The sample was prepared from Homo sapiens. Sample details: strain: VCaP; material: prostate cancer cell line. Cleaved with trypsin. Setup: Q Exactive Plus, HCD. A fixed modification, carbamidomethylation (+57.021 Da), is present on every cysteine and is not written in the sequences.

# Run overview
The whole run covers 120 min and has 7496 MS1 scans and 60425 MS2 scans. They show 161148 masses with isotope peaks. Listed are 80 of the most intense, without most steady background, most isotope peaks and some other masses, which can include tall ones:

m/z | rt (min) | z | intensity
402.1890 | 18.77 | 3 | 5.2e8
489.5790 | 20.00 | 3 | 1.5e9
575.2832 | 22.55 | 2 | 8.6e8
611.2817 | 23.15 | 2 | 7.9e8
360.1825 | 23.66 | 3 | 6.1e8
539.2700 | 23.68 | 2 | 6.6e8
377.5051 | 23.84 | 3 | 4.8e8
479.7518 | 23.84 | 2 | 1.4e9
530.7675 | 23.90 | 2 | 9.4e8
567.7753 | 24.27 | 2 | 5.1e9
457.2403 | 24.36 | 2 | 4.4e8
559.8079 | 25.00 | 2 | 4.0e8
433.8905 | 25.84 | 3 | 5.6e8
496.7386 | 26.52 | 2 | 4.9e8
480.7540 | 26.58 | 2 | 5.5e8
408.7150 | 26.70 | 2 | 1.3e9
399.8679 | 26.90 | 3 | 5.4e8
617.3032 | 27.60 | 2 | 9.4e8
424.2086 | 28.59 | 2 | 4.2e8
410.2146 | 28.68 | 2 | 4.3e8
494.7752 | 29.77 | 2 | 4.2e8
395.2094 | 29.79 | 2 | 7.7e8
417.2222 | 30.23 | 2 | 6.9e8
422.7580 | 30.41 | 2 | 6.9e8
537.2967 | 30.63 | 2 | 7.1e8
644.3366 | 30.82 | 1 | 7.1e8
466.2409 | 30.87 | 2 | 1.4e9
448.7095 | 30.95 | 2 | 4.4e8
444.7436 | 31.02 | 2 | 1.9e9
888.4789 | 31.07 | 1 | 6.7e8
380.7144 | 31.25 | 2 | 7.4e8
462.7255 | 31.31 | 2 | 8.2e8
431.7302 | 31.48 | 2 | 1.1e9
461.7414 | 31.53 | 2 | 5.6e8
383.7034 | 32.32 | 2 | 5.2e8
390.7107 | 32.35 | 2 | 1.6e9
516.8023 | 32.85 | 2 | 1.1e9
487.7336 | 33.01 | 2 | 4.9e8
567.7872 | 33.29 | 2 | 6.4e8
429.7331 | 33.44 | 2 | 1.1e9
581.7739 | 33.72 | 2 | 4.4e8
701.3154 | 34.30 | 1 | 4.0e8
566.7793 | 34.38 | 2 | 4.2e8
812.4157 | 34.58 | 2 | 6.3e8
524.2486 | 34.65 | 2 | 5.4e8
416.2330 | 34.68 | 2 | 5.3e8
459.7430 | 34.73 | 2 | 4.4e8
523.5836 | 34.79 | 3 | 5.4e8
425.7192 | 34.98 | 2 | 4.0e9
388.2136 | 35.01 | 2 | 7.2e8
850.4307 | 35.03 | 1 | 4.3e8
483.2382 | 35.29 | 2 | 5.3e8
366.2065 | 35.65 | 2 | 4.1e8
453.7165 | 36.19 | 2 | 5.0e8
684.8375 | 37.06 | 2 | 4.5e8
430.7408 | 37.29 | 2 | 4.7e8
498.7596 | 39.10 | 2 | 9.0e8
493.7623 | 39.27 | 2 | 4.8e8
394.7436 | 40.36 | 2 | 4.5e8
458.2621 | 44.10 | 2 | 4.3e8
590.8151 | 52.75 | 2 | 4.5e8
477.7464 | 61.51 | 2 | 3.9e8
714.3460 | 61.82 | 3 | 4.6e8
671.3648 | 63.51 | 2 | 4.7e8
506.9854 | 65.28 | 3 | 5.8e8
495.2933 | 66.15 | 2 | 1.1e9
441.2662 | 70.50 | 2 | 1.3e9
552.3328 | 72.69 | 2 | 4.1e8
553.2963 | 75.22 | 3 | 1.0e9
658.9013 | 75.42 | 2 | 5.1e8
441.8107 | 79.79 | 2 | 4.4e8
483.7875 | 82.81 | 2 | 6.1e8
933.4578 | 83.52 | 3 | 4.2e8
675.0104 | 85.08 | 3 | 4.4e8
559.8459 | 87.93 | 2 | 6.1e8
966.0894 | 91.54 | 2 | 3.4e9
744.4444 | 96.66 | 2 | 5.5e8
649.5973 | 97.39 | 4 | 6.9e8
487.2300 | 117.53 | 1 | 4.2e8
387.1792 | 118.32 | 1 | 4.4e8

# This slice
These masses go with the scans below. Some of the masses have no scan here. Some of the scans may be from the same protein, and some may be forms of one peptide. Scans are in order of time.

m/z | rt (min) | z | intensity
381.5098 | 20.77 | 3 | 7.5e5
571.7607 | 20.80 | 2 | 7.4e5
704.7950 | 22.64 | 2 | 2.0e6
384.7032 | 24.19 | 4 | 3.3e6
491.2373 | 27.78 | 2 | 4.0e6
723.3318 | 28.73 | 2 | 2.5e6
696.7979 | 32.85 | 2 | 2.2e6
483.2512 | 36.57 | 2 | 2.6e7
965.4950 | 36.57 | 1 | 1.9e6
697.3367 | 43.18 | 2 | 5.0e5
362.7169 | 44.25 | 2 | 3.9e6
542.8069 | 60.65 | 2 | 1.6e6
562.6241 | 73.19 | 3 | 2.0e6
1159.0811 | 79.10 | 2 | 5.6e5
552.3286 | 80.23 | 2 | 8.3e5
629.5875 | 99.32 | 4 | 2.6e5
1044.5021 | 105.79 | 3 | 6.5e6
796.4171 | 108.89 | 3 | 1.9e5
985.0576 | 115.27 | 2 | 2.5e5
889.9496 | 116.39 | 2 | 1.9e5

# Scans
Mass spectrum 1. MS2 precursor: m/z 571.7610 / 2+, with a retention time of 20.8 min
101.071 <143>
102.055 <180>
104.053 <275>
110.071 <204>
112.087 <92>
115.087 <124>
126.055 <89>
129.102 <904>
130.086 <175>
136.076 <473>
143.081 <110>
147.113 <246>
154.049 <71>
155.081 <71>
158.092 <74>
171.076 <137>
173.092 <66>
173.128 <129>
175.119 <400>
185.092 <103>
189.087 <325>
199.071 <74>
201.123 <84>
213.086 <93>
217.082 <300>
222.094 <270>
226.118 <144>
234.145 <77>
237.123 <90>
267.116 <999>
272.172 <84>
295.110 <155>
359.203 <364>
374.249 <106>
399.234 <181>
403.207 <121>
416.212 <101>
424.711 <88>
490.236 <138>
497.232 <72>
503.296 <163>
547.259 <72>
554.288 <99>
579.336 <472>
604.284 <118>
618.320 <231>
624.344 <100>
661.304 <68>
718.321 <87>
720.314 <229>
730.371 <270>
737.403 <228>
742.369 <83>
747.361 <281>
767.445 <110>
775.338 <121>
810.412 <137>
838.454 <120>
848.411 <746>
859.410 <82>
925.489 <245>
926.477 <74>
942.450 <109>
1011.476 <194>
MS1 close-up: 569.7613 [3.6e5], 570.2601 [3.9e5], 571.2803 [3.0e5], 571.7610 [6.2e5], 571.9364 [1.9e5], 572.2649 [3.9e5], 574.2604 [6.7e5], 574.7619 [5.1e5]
Peak annotations: 147.113 [y1 +K], 374.249 [y3 +AR], 503.296 [y4 +E], 618.320 [y5 +D], 747.361 [y6 +E], 848.411 [y7 +T], 424.711 [y7^2], 1011.476 [y8 +Y], 295.110 [b2 +MY], 129.102 [y1-18], 130.086 [y1-17], 497.232 [y8-18^2], 267.116 [a2], 102.055 [immonium E], 104.053 [immonium M], 112.087 [immonium R-17], 136.076 [immonium Y]
Peptide: MYTEDEARK [near certain]

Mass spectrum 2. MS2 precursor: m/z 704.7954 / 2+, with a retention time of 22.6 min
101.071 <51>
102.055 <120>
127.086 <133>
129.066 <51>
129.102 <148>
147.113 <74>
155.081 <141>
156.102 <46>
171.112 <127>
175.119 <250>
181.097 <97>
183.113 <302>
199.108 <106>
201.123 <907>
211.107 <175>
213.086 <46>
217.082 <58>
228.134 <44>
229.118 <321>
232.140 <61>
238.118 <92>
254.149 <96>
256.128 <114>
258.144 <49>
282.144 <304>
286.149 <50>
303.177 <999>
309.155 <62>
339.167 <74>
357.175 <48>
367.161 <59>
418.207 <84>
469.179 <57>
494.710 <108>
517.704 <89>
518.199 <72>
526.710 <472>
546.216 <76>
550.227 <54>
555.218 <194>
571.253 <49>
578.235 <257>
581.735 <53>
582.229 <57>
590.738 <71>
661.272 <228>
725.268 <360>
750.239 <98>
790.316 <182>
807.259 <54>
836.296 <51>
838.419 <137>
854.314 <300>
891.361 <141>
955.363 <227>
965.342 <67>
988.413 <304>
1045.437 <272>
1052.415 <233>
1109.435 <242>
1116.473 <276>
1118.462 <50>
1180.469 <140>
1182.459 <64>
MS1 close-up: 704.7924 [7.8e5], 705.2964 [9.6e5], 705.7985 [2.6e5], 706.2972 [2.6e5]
Peak annotations: 175.119 [y1 +R], 303.177 [y2 +Q], 418.207 [y3 +D], 578.235 [y4 +C], 725.268 [y5 +M(+15.99)], 854.314 [y6 +E], 955.363 [y7 +T], 1052.415 [y8 +P], 526.710 [y8^2], 1109.435 [y9 +G], 555.218 [y9^2], 1180.469 [y10 +A], 590.738 [y10^2], 229.118 [b2 +EV], 357.175 [b4 +AG], 286.149 [y2-17], 661.272 [y5-64], 790.316 [y6-64], 836.296 [y6-18], 891.361 [y7-64], 469.179 [y7-18^2], 988.413 [y8-64], 494.710 [y8-64^2], 517.704 [y8-18^2], 518.199 [y8-17^2], 1045.437 [y9-64], 546.216 [y9-18^2], 1116.473 [y10-64], 581.735 [y10-18^2], 582.229 [y10-17^2], 211.107 [b2-18], 282.144 [b3-18], 339.167 [b4-18], 102.055 [a1], 201.123 [a2], 127.086 [int(GP-28)], 129.066 [int(AG)], 155.081 [int(GP)], 171.112 [int(VA)], 181.097 [int(PT-18)], 199.108 [int(PT)], 228.134 [int(VAG)], 238.118 [int(GPT-18)], 256.128 [int(GPT)], 750.239 [int(PTEM(+15.99)CD)], 101.071 [immonium Q]
Peptide: EVAGPTEM(+15.99)CDQR [near certain]

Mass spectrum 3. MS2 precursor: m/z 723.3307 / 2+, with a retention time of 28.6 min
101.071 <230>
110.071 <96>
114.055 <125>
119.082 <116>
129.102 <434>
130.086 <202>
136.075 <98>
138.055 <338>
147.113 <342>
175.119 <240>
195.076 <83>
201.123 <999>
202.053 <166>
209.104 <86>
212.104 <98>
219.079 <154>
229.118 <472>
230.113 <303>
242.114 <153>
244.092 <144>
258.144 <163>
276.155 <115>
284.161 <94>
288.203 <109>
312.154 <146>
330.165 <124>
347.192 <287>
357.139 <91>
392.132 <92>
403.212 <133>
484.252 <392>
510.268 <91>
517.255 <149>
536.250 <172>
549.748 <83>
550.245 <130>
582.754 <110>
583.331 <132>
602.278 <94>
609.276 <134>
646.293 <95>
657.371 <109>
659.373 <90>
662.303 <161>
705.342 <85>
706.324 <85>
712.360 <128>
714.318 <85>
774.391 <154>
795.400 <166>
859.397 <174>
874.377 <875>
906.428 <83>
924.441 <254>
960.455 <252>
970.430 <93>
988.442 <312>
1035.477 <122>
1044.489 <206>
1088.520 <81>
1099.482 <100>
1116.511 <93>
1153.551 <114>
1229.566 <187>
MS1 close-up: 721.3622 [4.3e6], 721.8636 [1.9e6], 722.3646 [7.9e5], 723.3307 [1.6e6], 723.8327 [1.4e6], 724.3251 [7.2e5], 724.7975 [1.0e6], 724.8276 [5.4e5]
Peak annotations: 147.113 [y1 +K], 276.155 [y2 +E], 347.192 [y3 +A], 484.252 [y4 +H], 712.360 [y6 +EV], 859.397 [y7 +M(+15.99)], 988.442 [y8 +E], 1116.511 [y9 +Q], 609.276 [y10^2 +T], 229.118 [b2 +DL], 330.165 [b3 +T], 1099.482 [b9], 550.245 [b9^2], 129.102 [y1-18], 130.086 [y1-17], 258.144 [y2-18], 795.400 [y7-64], 924.441 [y8-64], 970.430 [y8-18], 549.748 [y9-18^2], 1153.551 [y10-64], 312.154 [b3-18], 1035.477 [b9-64], 201.123 [a2], 714.318 [prec-18^2], 209.104 [int(HA)], 212.104 [int(TQ-18)], 230.113 [int(TQ)], 101.071 [immonium Q], 110.071 [immonium H]
Peptide: DLTQEM(+15.99)EVHAEK [near certain]

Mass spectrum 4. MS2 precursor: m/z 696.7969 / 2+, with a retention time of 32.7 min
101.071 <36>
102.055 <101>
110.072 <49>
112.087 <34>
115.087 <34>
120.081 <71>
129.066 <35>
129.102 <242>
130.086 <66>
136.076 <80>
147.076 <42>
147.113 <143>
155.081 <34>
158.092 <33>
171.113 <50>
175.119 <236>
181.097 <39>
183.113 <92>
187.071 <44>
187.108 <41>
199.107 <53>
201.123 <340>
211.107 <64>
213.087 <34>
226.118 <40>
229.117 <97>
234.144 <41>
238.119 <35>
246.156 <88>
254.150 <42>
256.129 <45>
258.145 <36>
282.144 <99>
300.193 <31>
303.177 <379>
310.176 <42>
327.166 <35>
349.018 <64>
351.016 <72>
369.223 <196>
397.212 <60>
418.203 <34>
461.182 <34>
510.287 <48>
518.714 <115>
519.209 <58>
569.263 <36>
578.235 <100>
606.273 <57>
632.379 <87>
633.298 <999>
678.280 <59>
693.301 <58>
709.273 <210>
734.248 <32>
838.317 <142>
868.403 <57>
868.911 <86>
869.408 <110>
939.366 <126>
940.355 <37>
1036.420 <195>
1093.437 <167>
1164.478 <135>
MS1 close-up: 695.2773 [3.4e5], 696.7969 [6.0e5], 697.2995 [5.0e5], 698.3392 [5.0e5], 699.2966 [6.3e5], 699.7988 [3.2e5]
Compared with scan 2, this peptide measures about 16.00 Da lighter. Shared peaks include scan 2's b2, y1, y2, y3 and y4. Shifted by that mass, divided by the ion's charge: that scan's y5 to 709.273, y6 to 838.317, y7 to 939.366, y8 to 1036.420, y8^2 to 518.714.
Peak annotations: 175.119 [y1 +R], 303.177 [y2 +Q], 418.203 [y3 +D], 578.235 [y4 +C], 709.273 [y5 +M], 838.317 [y6 +E], 939.366 [y7 +T], 1036.420 [y8 +P], 518.714 [y8^2], 1093.437 [y9 +G], 1164.478 [y10 +A], 229.117 [b2 +EV], 158.092 [y1-17], 461.182 [y7-18^2], 211.107 [b2-18], 282.144 [b3-18], 102.055 [a1], 201.123 [a2], 129.066 [int(AG)], 155.081 [int(GP)], 171.113 [int(VA)], 181.097 [int(PT-18)], 199.107 [int(PT)], 226.118 [int(AGP)], 238.119 [int(GPT-18)], 256.129 [int(GPT)], 327.166 [int(AGPT)], 734.248 [int(PTEMCD)], 101.071 [immonium Q], 112.087 [immonium R-17]
Peptide: EVAGPTEMCDQR [near certain]

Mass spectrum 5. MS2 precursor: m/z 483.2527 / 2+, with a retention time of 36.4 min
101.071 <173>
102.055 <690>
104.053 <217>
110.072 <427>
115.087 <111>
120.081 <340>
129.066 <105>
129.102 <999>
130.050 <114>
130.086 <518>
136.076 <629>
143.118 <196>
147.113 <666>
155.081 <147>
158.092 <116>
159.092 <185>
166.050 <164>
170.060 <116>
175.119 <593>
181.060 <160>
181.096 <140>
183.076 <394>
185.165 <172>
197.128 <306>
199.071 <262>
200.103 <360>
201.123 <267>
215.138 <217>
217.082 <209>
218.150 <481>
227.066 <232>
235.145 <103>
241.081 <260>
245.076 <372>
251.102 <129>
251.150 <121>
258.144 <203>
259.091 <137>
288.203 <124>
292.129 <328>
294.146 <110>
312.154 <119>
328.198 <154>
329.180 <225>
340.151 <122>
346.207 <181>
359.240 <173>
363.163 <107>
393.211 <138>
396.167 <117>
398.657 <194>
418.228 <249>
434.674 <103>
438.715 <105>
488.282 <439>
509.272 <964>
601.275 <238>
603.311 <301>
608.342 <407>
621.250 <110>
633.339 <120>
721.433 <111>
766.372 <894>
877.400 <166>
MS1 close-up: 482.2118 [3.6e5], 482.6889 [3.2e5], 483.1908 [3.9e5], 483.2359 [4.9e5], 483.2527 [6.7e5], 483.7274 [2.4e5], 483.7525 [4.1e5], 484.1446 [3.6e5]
Peak annotations: 147.113 [y1 +K], 218.150 [y2 +A], 346.207 [y3 +Q], 509.272 [y4 +Y], 608.342 [y5 +V], 721.433 [y6 +L], 245.076 [b2 +ED], 129.102 [y1-18], 130.086 [y1-17], 201.123 [y2-17], 328.198 [y3-18], 329.180 [y3-17], 227.066 [b2-18], 340.151 [b3-18], 102.055 [a1], 217.082 [a2], 101.071 [immonium Q], 136.076 [immonium Y]
Peptide: EDLVYQAK [near certain]

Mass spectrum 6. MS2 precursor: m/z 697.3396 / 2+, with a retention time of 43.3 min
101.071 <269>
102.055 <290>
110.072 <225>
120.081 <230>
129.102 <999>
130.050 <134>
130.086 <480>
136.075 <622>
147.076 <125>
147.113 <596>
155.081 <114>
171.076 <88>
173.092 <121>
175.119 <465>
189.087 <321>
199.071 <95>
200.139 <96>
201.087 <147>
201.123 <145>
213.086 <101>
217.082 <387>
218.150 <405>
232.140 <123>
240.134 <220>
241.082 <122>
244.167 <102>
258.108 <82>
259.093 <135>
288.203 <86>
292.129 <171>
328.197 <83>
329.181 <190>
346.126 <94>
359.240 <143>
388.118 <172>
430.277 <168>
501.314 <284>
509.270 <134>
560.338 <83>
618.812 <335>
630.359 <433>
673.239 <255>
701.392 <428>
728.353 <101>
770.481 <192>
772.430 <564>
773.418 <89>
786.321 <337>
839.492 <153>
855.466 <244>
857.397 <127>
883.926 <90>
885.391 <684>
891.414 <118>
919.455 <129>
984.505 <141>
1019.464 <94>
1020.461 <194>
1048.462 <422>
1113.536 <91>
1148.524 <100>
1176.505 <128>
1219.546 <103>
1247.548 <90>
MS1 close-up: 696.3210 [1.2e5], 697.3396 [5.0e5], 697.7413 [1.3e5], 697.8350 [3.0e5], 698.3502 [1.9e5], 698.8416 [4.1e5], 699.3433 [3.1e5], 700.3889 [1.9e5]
Against scan 5, this peptide measures about 428.17 Da heavier. The peaks in common include that scan's y1, y2 and y4. Shifted by that mass: scan 5's b2 to 673.239 (b5 here).
Peak annotations: 147.113 [y1 +K], 218.150 [y2 +A], 509.270 [y4 +YQ], 618.812 [y10^2], 673.239 [b5], 786.321 [b6 +L], 885.391 [b7 +V], 1048.462 [b8 +Y], 1176.505 [b9 +Q], 1247.548 [b10 +A], 129.102 [y1-18], 130.086 [y1-17], 200.139 [y2-18], 201.123 [y2-17], 328.197 [y3-18], 329.181 [y3-17], 130.050 [a1], 857.397 [a7], 1020.461 [a8], 1148.524 [a9], 1219.546 [a10], 101.071 [immonium Q], 102.055 [immonium E], 136.075 [immonium Y]
Peptide: (+42.01)-DDREDLVYQAK [very likely]
Probably co-isolated: SEEEM(+15.99)AAEAAALR [z=2] - 175.119 [y1], 217.082 [b2], 288.203 [y2], 346.126 [b3], 359.240 [y3], 430.277 [y4], 501.314 [y5], 630.359 [y6], 701.392 [y7], 772.430 [y8]

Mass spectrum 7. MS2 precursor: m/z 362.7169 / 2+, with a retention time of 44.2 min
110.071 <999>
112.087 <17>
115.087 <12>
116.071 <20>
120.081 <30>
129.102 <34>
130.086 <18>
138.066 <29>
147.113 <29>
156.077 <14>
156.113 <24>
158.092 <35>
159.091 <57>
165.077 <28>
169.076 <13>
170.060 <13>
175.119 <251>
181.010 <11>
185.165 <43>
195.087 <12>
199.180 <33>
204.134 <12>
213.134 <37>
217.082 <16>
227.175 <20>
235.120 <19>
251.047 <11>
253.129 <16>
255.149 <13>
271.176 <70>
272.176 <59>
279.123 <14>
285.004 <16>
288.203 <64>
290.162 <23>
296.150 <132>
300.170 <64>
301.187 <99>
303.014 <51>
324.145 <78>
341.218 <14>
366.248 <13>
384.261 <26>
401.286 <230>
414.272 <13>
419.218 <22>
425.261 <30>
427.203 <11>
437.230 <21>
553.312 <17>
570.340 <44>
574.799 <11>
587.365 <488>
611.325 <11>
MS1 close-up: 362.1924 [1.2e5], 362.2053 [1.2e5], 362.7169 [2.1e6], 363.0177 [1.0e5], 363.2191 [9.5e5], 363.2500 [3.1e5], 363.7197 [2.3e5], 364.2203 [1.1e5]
Peak annotations: 175.119 [y1 +R], 288.203 [y2 +L], 425.261 [y3 +H], 158.092 [y1-17], 271.176 [y2-17], 419.218 [b5-18], 195.087 [int(GH)], 110.071 [immonium H], 112.087 [immonium R-17]
Peptide: GKGGHLR [very likely]

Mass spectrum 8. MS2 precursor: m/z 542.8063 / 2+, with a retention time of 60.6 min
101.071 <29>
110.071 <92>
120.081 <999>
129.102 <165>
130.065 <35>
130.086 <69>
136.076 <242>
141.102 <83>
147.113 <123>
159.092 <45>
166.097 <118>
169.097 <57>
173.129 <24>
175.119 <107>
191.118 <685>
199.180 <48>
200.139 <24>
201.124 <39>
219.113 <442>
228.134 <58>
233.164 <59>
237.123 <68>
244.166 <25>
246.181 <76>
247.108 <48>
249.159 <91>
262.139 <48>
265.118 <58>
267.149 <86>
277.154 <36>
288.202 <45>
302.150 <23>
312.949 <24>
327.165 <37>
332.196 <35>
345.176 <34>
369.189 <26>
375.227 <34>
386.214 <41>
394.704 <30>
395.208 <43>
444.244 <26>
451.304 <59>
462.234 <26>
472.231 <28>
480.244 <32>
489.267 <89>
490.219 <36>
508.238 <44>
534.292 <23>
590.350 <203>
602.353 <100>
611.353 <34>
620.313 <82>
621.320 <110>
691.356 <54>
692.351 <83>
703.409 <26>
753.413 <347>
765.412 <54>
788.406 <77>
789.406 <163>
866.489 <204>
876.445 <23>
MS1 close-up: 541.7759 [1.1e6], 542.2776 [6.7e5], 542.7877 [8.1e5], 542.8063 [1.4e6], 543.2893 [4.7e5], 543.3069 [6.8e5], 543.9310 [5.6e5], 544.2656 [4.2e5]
Peak annotations: 147.113 [y1 +K], 246.181 [y2 +V], 590.350 [y6], 753.413 [y7 +Y], 219.113 [b2 +AF], 332.196 [b3 +I], 129.102 [y1-18], 130.086 [y1-17], 191.118 [a2], 534.292 [prec-17^2], 173.129 [int(SL-28)], 201.124 [int(SL)], 249.159 [int(IY-28)], 277.154 [int(IY)], 345.176 [int(GSSL)], 120.081 [immonium F], 136.076 [immonium Y]
Peptide: AFIYGSSLVK [near certain]
Probably co-isolated: FFPASFPNR [z=2] - 175.119 [y1], 386.214 [y3], 620.313 [y5], 691.356 [y6], 788.406 [y7]

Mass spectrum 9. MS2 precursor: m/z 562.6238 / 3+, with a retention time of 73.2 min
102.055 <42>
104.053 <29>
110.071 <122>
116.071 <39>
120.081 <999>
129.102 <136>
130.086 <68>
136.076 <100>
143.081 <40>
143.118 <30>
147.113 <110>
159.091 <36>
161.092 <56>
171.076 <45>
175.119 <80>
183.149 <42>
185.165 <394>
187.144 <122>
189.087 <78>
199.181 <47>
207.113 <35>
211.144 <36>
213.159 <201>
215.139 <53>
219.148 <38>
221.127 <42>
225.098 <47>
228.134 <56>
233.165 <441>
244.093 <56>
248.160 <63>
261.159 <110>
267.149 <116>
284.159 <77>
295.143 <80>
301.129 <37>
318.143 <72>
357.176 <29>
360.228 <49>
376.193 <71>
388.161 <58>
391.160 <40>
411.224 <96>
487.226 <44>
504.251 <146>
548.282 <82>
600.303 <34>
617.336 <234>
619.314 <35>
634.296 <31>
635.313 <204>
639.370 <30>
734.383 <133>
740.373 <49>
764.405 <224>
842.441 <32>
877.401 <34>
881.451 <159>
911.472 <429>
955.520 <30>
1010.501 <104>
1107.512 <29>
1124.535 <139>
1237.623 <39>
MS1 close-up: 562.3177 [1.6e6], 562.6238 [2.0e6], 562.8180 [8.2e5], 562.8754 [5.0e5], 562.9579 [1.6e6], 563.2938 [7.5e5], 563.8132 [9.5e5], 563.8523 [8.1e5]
Peak annotations: 147.113 [y1 +K], 248.160 [y2 +T], 411.224 [y3 +Y], 548.282 [y4 +H], 635.313 [y5 +S], 734.383 [y6 +V], 881.451 [y7 +F], 1010.501 [y8 +E], 1124.535 [y9 +N], 1237.623 [y10 +L], 619.314 [y10^2], 261.159 [b2 +IF], 129.102 [y1-18], 130.086 [y1-17], 116.071 [y2-17^2], 1107.512 [y9-17], 233.165 [a2], 161.092 [int(ST-28)], 171.076 [int(ST-18)], 187.144 [int(TL-28)], 189.087 [int(ST)], 215.139 [int(TL)], 225.098 [int(SH)], 228.134 [int(LN)], 244.093 [int(NE)], 301.129 [int(HY)], 357.176 [int(LNE)], 388.161 [int(SHY)], 391.160 [int(NEF)], 487.226 [int(VSHY)], 102.055 [immonium E], 110.071 [immonium H], 120.081 [immonium F], 136.076 [immonium Y]
Peptide: IFSTLNEFVSHYTK [near certain]

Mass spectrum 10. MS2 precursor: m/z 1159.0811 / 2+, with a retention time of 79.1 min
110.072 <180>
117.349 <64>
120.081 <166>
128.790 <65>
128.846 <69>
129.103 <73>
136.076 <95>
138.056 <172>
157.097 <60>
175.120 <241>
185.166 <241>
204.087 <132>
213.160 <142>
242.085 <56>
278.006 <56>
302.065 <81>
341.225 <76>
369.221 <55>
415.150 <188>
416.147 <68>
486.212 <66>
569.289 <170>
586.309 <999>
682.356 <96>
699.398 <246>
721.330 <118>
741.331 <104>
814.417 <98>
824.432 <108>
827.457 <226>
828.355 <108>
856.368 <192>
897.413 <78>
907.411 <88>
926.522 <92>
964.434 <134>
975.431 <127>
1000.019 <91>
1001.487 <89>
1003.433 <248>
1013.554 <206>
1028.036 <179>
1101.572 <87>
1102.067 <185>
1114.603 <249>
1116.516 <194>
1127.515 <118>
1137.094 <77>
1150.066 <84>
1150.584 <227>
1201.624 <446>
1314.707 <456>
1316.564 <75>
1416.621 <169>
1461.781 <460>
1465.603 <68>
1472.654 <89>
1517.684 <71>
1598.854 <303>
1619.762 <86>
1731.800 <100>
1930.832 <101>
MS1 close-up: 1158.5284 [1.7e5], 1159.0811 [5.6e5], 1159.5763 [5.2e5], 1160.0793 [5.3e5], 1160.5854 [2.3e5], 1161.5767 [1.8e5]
Peak annotations: 175.120 [y1 +R], 586.309 [y4 +PWQ], 699.398 [y5 +L], 827.457 [y6 +Q], 926.522 [y7 +V], 1013.554 [y8 +S], 1114.603 [y9 +T], 1201.624 [y10 +S], 1314.707 [y11 +L], 1461.781 [y12 +F], 1598.854 [y13 +H], 1028.036 [y18^2], 1101.572 [y19^2 +F], 856.368 [b8], 1003.433 [b9 +F], 1116.516 [b10 +L], 569.289 [y4-17], 682.356 [y5-17], 975.431 [a9], 1150.066 [prec-18^2], 110.072 [immonium H], 120.081 [immonium F], 1102.067 [y19^2 M+1]
Peptide: DFGPSSQHFLSTSVQLPWQR [very likely]

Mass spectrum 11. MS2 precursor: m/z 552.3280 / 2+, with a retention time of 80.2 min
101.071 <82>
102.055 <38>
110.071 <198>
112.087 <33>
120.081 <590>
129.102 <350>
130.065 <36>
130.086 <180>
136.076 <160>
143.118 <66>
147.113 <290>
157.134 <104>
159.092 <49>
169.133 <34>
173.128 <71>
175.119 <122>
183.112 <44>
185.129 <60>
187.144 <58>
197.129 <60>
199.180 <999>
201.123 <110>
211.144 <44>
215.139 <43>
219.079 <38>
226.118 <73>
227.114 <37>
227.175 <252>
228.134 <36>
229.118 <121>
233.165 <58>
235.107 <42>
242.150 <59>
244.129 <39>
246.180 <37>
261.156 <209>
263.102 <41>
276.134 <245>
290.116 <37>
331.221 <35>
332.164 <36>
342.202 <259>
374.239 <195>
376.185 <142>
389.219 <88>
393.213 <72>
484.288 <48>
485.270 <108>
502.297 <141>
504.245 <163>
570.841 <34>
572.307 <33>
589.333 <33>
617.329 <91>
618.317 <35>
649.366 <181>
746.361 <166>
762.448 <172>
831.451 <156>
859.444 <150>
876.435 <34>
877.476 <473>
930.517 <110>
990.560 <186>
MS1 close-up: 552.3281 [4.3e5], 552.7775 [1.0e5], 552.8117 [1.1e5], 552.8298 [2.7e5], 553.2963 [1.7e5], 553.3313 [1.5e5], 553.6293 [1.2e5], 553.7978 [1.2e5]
Peak annotations: 147.113 [y1 +K], 261.156 [y2 +N], 374.239 [y3 +L], 502.297 [y4 +Q], 649.366 [y5 +F], 762.448 [y6 +L], 877.476 [y7 +D], 990.560 [y8 +L], 227.175 [b2 +IL], 342.202 [b3 +D], 129.102 [y1-18], 130.086 [y1-17], 244.129 [y2-17], 484.288 [y4-18], 485.270 [y4-17], 199.180 [a2], 201.123 [int(LD-28)], 228.134 [int(LN)], 229.118 [int(LD)], 242.150 [int(QL)], 276.134 [int(FQ)], 376.185 [int(DLF)], 389.219 [int(LFQ)], 504.245 [int(DLFQ)], 101.071 [immonium Q], 120.081 [immonium F]
Peptide: ILDLFQLNK [near certain]

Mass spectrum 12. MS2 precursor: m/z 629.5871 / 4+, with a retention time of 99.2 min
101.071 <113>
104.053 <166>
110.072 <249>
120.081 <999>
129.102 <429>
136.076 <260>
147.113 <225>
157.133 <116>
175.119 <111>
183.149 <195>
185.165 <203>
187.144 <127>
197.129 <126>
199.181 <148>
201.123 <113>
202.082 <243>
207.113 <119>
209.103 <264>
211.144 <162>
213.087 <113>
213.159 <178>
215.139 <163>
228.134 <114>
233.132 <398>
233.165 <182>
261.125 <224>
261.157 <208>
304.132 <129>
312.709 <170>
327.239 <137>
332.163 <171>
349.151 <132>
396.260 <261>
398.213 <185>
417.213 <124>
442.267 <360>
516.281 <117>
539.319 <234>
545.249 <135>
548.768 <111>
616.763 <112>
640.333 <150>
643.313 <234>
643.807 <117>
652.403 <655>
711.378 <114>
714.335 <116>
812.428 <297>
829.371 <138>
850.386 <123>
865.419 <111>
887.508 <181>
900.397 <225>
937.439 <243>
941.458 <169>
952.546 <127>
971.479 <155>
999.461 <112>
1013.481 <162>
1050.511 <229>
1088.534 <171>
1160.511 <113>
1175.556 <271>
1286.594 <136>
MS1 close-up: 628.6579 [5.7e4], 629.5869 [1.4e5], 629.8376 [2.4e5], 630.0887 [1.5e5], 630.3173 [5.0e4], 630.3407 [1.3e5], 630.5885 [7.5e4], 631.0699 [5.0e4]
Peak annotations: 147.113 [y1 +K], 261.157 [y2 +N], 398.213 [y3 +H], 640.333 [y5 +IE], 711.378 [y6 +A], 812.428 [y7 +T], 941.458 [y8 +E], 1088.534 [y9 +F], 1175.556 [y10 +S], 327.239 [b3 +KVV], 442.267 [b4 +D], 539.319 [b5 +P], 652.403 [b6 +I], 952.546 [b9 +VSN], 129.102 [y1-18], 1286.594 [y11-17], 643.313 [y11-18^2], 643.807 [y11-17^2], 211.144 [b2-17], 185.165 [int(IV-28)], 202.082 [int(SN)], 213.087 [int(DP)], 213.159 [int(IV)], 349.151 [int(SNF)], 101.071 [immonium Q], 110.072 [immonium H], 120.081 [immonium F]
Peptide: KVVDPIVSNFLQSFETAIEHNK [near certain]

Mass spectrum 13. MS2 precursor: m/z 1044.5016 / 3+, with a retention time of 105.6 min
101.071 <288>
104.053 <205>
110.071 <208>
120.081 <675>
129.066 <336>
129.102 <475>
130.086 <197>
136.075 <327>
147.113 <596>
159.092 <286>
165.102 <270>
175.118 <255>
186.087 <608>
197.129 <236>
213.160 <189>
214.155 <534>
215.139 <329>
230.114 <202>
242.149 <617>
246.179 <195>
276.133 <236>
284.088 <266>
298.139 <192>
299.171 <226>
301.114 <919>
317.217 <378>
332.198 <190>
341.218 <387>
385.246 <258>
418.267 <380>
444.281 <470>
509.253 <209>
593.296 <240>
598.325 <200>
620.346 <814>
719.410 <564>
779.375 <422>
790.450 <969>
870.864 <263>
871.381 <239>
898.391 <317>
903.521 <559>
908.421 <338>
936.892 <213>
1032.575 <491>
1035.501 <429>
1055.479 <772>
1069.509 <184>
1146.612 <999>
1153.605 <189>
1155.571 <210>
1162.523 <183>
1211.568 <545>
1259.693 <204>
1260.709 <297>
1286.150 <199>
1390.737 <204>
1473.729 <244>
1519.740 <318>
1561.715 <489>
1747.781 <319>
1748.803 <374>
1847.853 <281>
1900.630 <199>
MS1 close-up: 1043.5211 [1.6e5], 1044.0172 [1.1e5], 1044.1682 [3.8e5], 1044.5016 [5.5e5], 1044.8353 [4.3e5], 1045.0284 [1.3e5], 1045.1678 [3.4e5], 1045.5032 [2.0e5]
Peak annotations: 147.113 [y1 +K], 246.179 [y2 +V], 317.217 [y3 +A], 418.267 [y4 +T], 620.346 [y6 +AM], 719.410 [y7 +V], 790.450 [y8 +A], 903.521 [y9 +L], 1032.575 [y10 +E], 1146.612 [y11 +N], 1259.693 [y12 +I], 1390.737 [y13 +M], 1286.150 [y23^2], 186.087 [b2 +GQ], 301.114 [b3 +D], 871.381 [b15^2], 936.892 [b16^2 +M], 129.102 [y1-18], 130.086 [y1-17], 284.088 [b3-17], 1162.523 [b20-18^2], 242.149 [int(AVA)], 101.071 [immonium Q], 104.053 [immonium M], 110.071 [immonium H]
Peptide: GQDMETEAHQN(+0.98)KLEEMINELAVAMTAVK [likely] or GQDMETEAHQ(+0.98)NKLEEMINELAVAMTAVK [long shot] or GQDMETEAHQNKLEEMINELAVAMTAVK via the M+1 peak [long shot]

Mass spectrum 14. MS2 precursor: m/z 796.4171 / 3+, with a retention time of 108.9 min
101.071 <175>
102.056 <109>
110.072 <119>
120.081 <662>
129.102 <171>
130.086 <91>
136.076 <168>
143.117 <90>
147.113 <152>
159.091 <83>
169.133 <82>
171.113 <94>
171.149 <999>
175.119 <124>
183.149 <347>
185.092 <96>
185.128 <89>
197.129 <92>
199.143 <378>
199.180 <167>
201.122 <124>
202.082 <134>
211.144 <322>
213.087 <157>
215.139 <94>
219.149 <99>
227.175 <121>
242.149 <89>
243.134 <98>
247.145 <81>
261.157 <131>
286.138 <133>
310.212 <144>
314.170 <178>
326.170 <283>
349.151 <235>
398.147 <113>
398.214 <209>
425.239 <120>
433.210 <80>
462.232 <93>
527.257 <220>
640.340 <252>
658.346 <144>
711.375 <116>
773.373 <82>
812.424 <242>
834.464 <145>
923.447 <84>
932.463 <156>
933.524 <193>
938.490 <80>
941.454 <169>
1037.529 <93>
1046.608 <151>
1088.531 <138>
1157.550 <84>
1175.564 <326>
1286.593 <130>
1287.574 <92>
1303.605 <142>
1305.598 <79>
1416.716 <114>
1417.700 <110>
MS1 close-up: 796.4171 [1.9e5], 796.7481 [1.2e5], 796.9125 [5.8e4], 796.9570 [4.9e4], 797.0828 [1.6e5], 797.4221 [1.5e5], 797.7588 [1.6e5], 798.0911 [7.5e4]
Against scan 12, the neutral mass is about 128.09 Da lighter. Recurring here: that scan's y1, y2, y3, y5, y6, y7, y9 and y10. Shifted by that mass: that scan's b3 to 199.143 (b2 here), b4 to 314.170 (b3 here).
Peak annotations: 147.113 [y1 +K], 261.157 [y2 +N], 398.214 [y3 +H], 527.257 [y4 +E], 640.340 [y5 +I], 711.375 [y6 +A], 812.424 [y7 +T], 1088.531 [y9 +FE], 1175.564 [y10 +S], 1416.716 [y12 +LQ], 932.463 [y16^2], 1037.529 [y18^2 +PI], 199.143 [b2 +VV], 314.170 [b3 +D], 129.102 [y1-18], 130.086 [y1-17], 923.447 [y8-18], 462.232 [y8-18^2], 1157.550 [y10-18], 1286.593 [y11-17], 171.149 [a2], 183.149 [int(PI-28)], 185.092 [int(DP-28)], 185.128 [int(AI)], 202.082 [int(SN)], 211.144 [int(PI)], 213.087 [int(DP)], 215.139 [int(IE-28)], 242.149 [int(LQ)], 243.134 [int(IE)], 310.212 [int(PIV)], 326.170 [int(DPI)], 349.151 [int(SNF)], 425.239 [int(VDPI)], 101.071 [immonium Q], 102.056 [immonium E], 110.072 [immonium H], 120.081 [immonium F]
Peptide: VVDPIVSNFLQSFETAIEHNK [near certain]

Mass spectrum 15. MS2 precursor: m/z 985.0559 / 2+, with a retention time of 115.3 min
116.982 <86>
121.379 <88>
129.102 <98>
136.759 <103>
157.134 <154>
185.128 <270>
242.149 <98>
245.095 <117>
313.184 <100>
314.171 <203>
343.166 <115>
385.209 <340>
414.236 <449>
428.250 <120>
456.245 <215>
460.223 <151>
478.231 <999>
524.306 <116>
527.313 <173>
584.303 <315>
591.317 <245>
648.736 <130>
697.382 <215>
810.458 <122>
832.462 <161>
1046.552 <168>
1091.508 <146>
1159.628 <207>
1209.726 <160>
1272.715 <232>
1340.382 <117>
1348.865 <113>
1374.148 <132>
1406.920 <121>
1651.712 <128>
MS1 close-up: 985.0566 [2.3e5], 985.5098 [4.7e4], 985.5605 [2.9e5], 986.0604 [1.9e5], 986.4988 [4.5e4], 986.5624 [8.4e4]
Peak annotations: 478.231 [y4], 591.317 [y5 +L], 832.462 [y7 +LQ], 1046.552 [y9 +DV], 1159.628 [y10 +I], 1272.715 [y11 +I], 185.128 [b2 +AL], 314.171 [b3 +E], 385.209 [b4 +A], 456.245 [b5 +A], 584.303 [b6 +Q], 697.382 [b7 +I], 810.458 [b8 +I], 129.102 [y1-18], 414.236 [y4-64], 460.223 [y4-18], 157.134 [a2], 428.250 [a5], 242.149 [int(QI)], 245.095 [int(PM(+15.99))], 313.184 [int(AQI)]
Peptide: ALEAAQIIIDVLQLPM(+15.99)SK [near certain]

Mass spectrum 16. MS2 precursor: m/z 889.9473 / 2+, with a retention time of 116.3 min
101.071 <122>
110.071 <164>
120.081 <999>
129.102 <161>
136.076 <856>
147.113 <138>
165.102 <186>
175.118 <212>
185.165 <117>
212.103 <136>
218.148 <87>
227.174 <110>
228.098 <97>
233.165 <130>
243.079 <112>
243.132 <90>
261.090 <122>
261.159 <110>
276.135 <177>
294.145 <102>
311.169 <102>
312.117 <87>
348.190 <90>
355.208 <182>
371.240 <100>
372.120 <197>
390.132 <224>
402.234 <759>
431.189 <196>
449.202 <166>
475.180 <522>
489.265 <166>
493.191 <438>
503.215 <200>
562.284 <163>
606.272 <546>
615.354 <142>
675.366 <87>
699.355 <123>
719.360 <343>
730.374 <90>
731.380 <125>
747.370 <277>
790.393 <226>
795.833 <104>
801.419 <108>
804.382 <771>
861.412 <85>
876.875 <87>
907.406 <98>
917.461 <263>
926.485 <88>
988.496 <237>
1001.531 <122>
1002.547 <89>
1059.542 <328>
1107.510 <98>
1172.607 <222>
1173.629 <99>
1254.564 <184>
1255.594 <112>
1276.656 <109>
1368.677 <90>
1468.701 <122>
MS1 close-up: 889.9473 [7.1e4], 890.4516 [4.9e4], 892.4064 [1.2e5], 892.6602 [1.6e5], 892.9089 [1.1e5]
Peak annotations: 175.118 [y1 +R], 615.354 [y5], 801.419 [y7 +AD], 1001.531 [y9 +SL], 1276.656 [y11 +FQ], 261.090 [b2 +(+27.99)-MT], 390.132 [b3 +E], 503.215 [b4 +L], 243.079 [b2-18], 372.120 [b3-18], 101.071 [immonium Q], 120.081 [immonium F]
Peptide: (+27.99)-MTELFQSLADLNNVR [likely]

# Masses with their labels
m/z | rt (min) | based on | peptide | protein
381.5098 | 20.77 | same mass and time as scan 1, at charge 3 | MYTEDEARK | ACYP2
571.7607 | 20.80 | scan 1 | MYTEDEARK | ACYP2
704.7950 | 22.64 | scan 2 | EVAGPTEM(+15.99)CDQR | UTRN
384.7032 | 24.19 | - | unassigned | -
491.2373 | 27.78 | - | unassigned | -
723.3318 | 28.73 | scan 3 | DLTQEM(+15.99)EVHAEK | UTRN
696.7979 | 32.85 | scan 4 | EVAGPTEMCDQR | UTRN
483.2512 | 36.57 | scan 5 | EDLVYQAK | YWHAE
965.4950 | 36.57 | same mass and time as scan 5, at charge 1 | EDLVYQAK | YWHAE
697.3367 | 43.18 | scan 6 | (+42.01)-DDREDLVYQAK | YWHAE
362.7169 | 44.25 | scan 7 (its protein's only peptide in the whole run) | GKGGHLR | BSN (rests on one peptide)
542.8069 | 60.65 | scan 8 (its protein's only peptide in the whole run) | AFIYGSSLVK | ZNF331 (rests on one peptide)
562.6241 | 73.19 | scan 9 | IFSTLNEFVSHYTK | FRK
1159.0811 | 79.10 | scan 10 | DFGPSSQHFLSTSVQLPWQR | UTRN
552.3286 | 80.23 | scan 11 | ILDLFQLNK | KDM5B
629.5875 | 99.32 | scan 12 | KVVDPIVSNFLQSFETAIEHNK | POLR3A
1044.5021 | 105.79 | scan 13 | GQDMETEAHQN(+0.98)KLEEMINELAVAMTAVK (modification uncertain) | TMED2
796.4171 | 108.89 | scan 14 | VVDPIVSNFLQSFETAIEHNK | POLR3A
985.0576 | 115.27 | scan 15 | ALEAAQIIIDVLQLPM(+15.99)SK | PUDP
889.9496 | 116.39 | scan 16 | (+27.99)-MTELFQSLADLNNVR (uncertain) | UTRN, if the peptide is right

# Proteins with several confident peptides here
- Scans 2, 3, 4 and 10: 3 peptides of Utrophin (UTRN, P46939). These scans cover residues 2124-2135, 2801-2820 and 2978-2989 of its 3433 residues. Scan 16 may belong here too.
- Scans 5 and 6: 2 peptides of 14-3-3 protein epsilon (YWHAE, P62258). These scans cover residues 2-12 of its 255 residues.
- Scans 12 and 14: 2 peptides of DNA-directed RNA polymerase III subunit RPC1 (POLR3A, O14802). These scans cover residues 184-205 of its 1390 residues.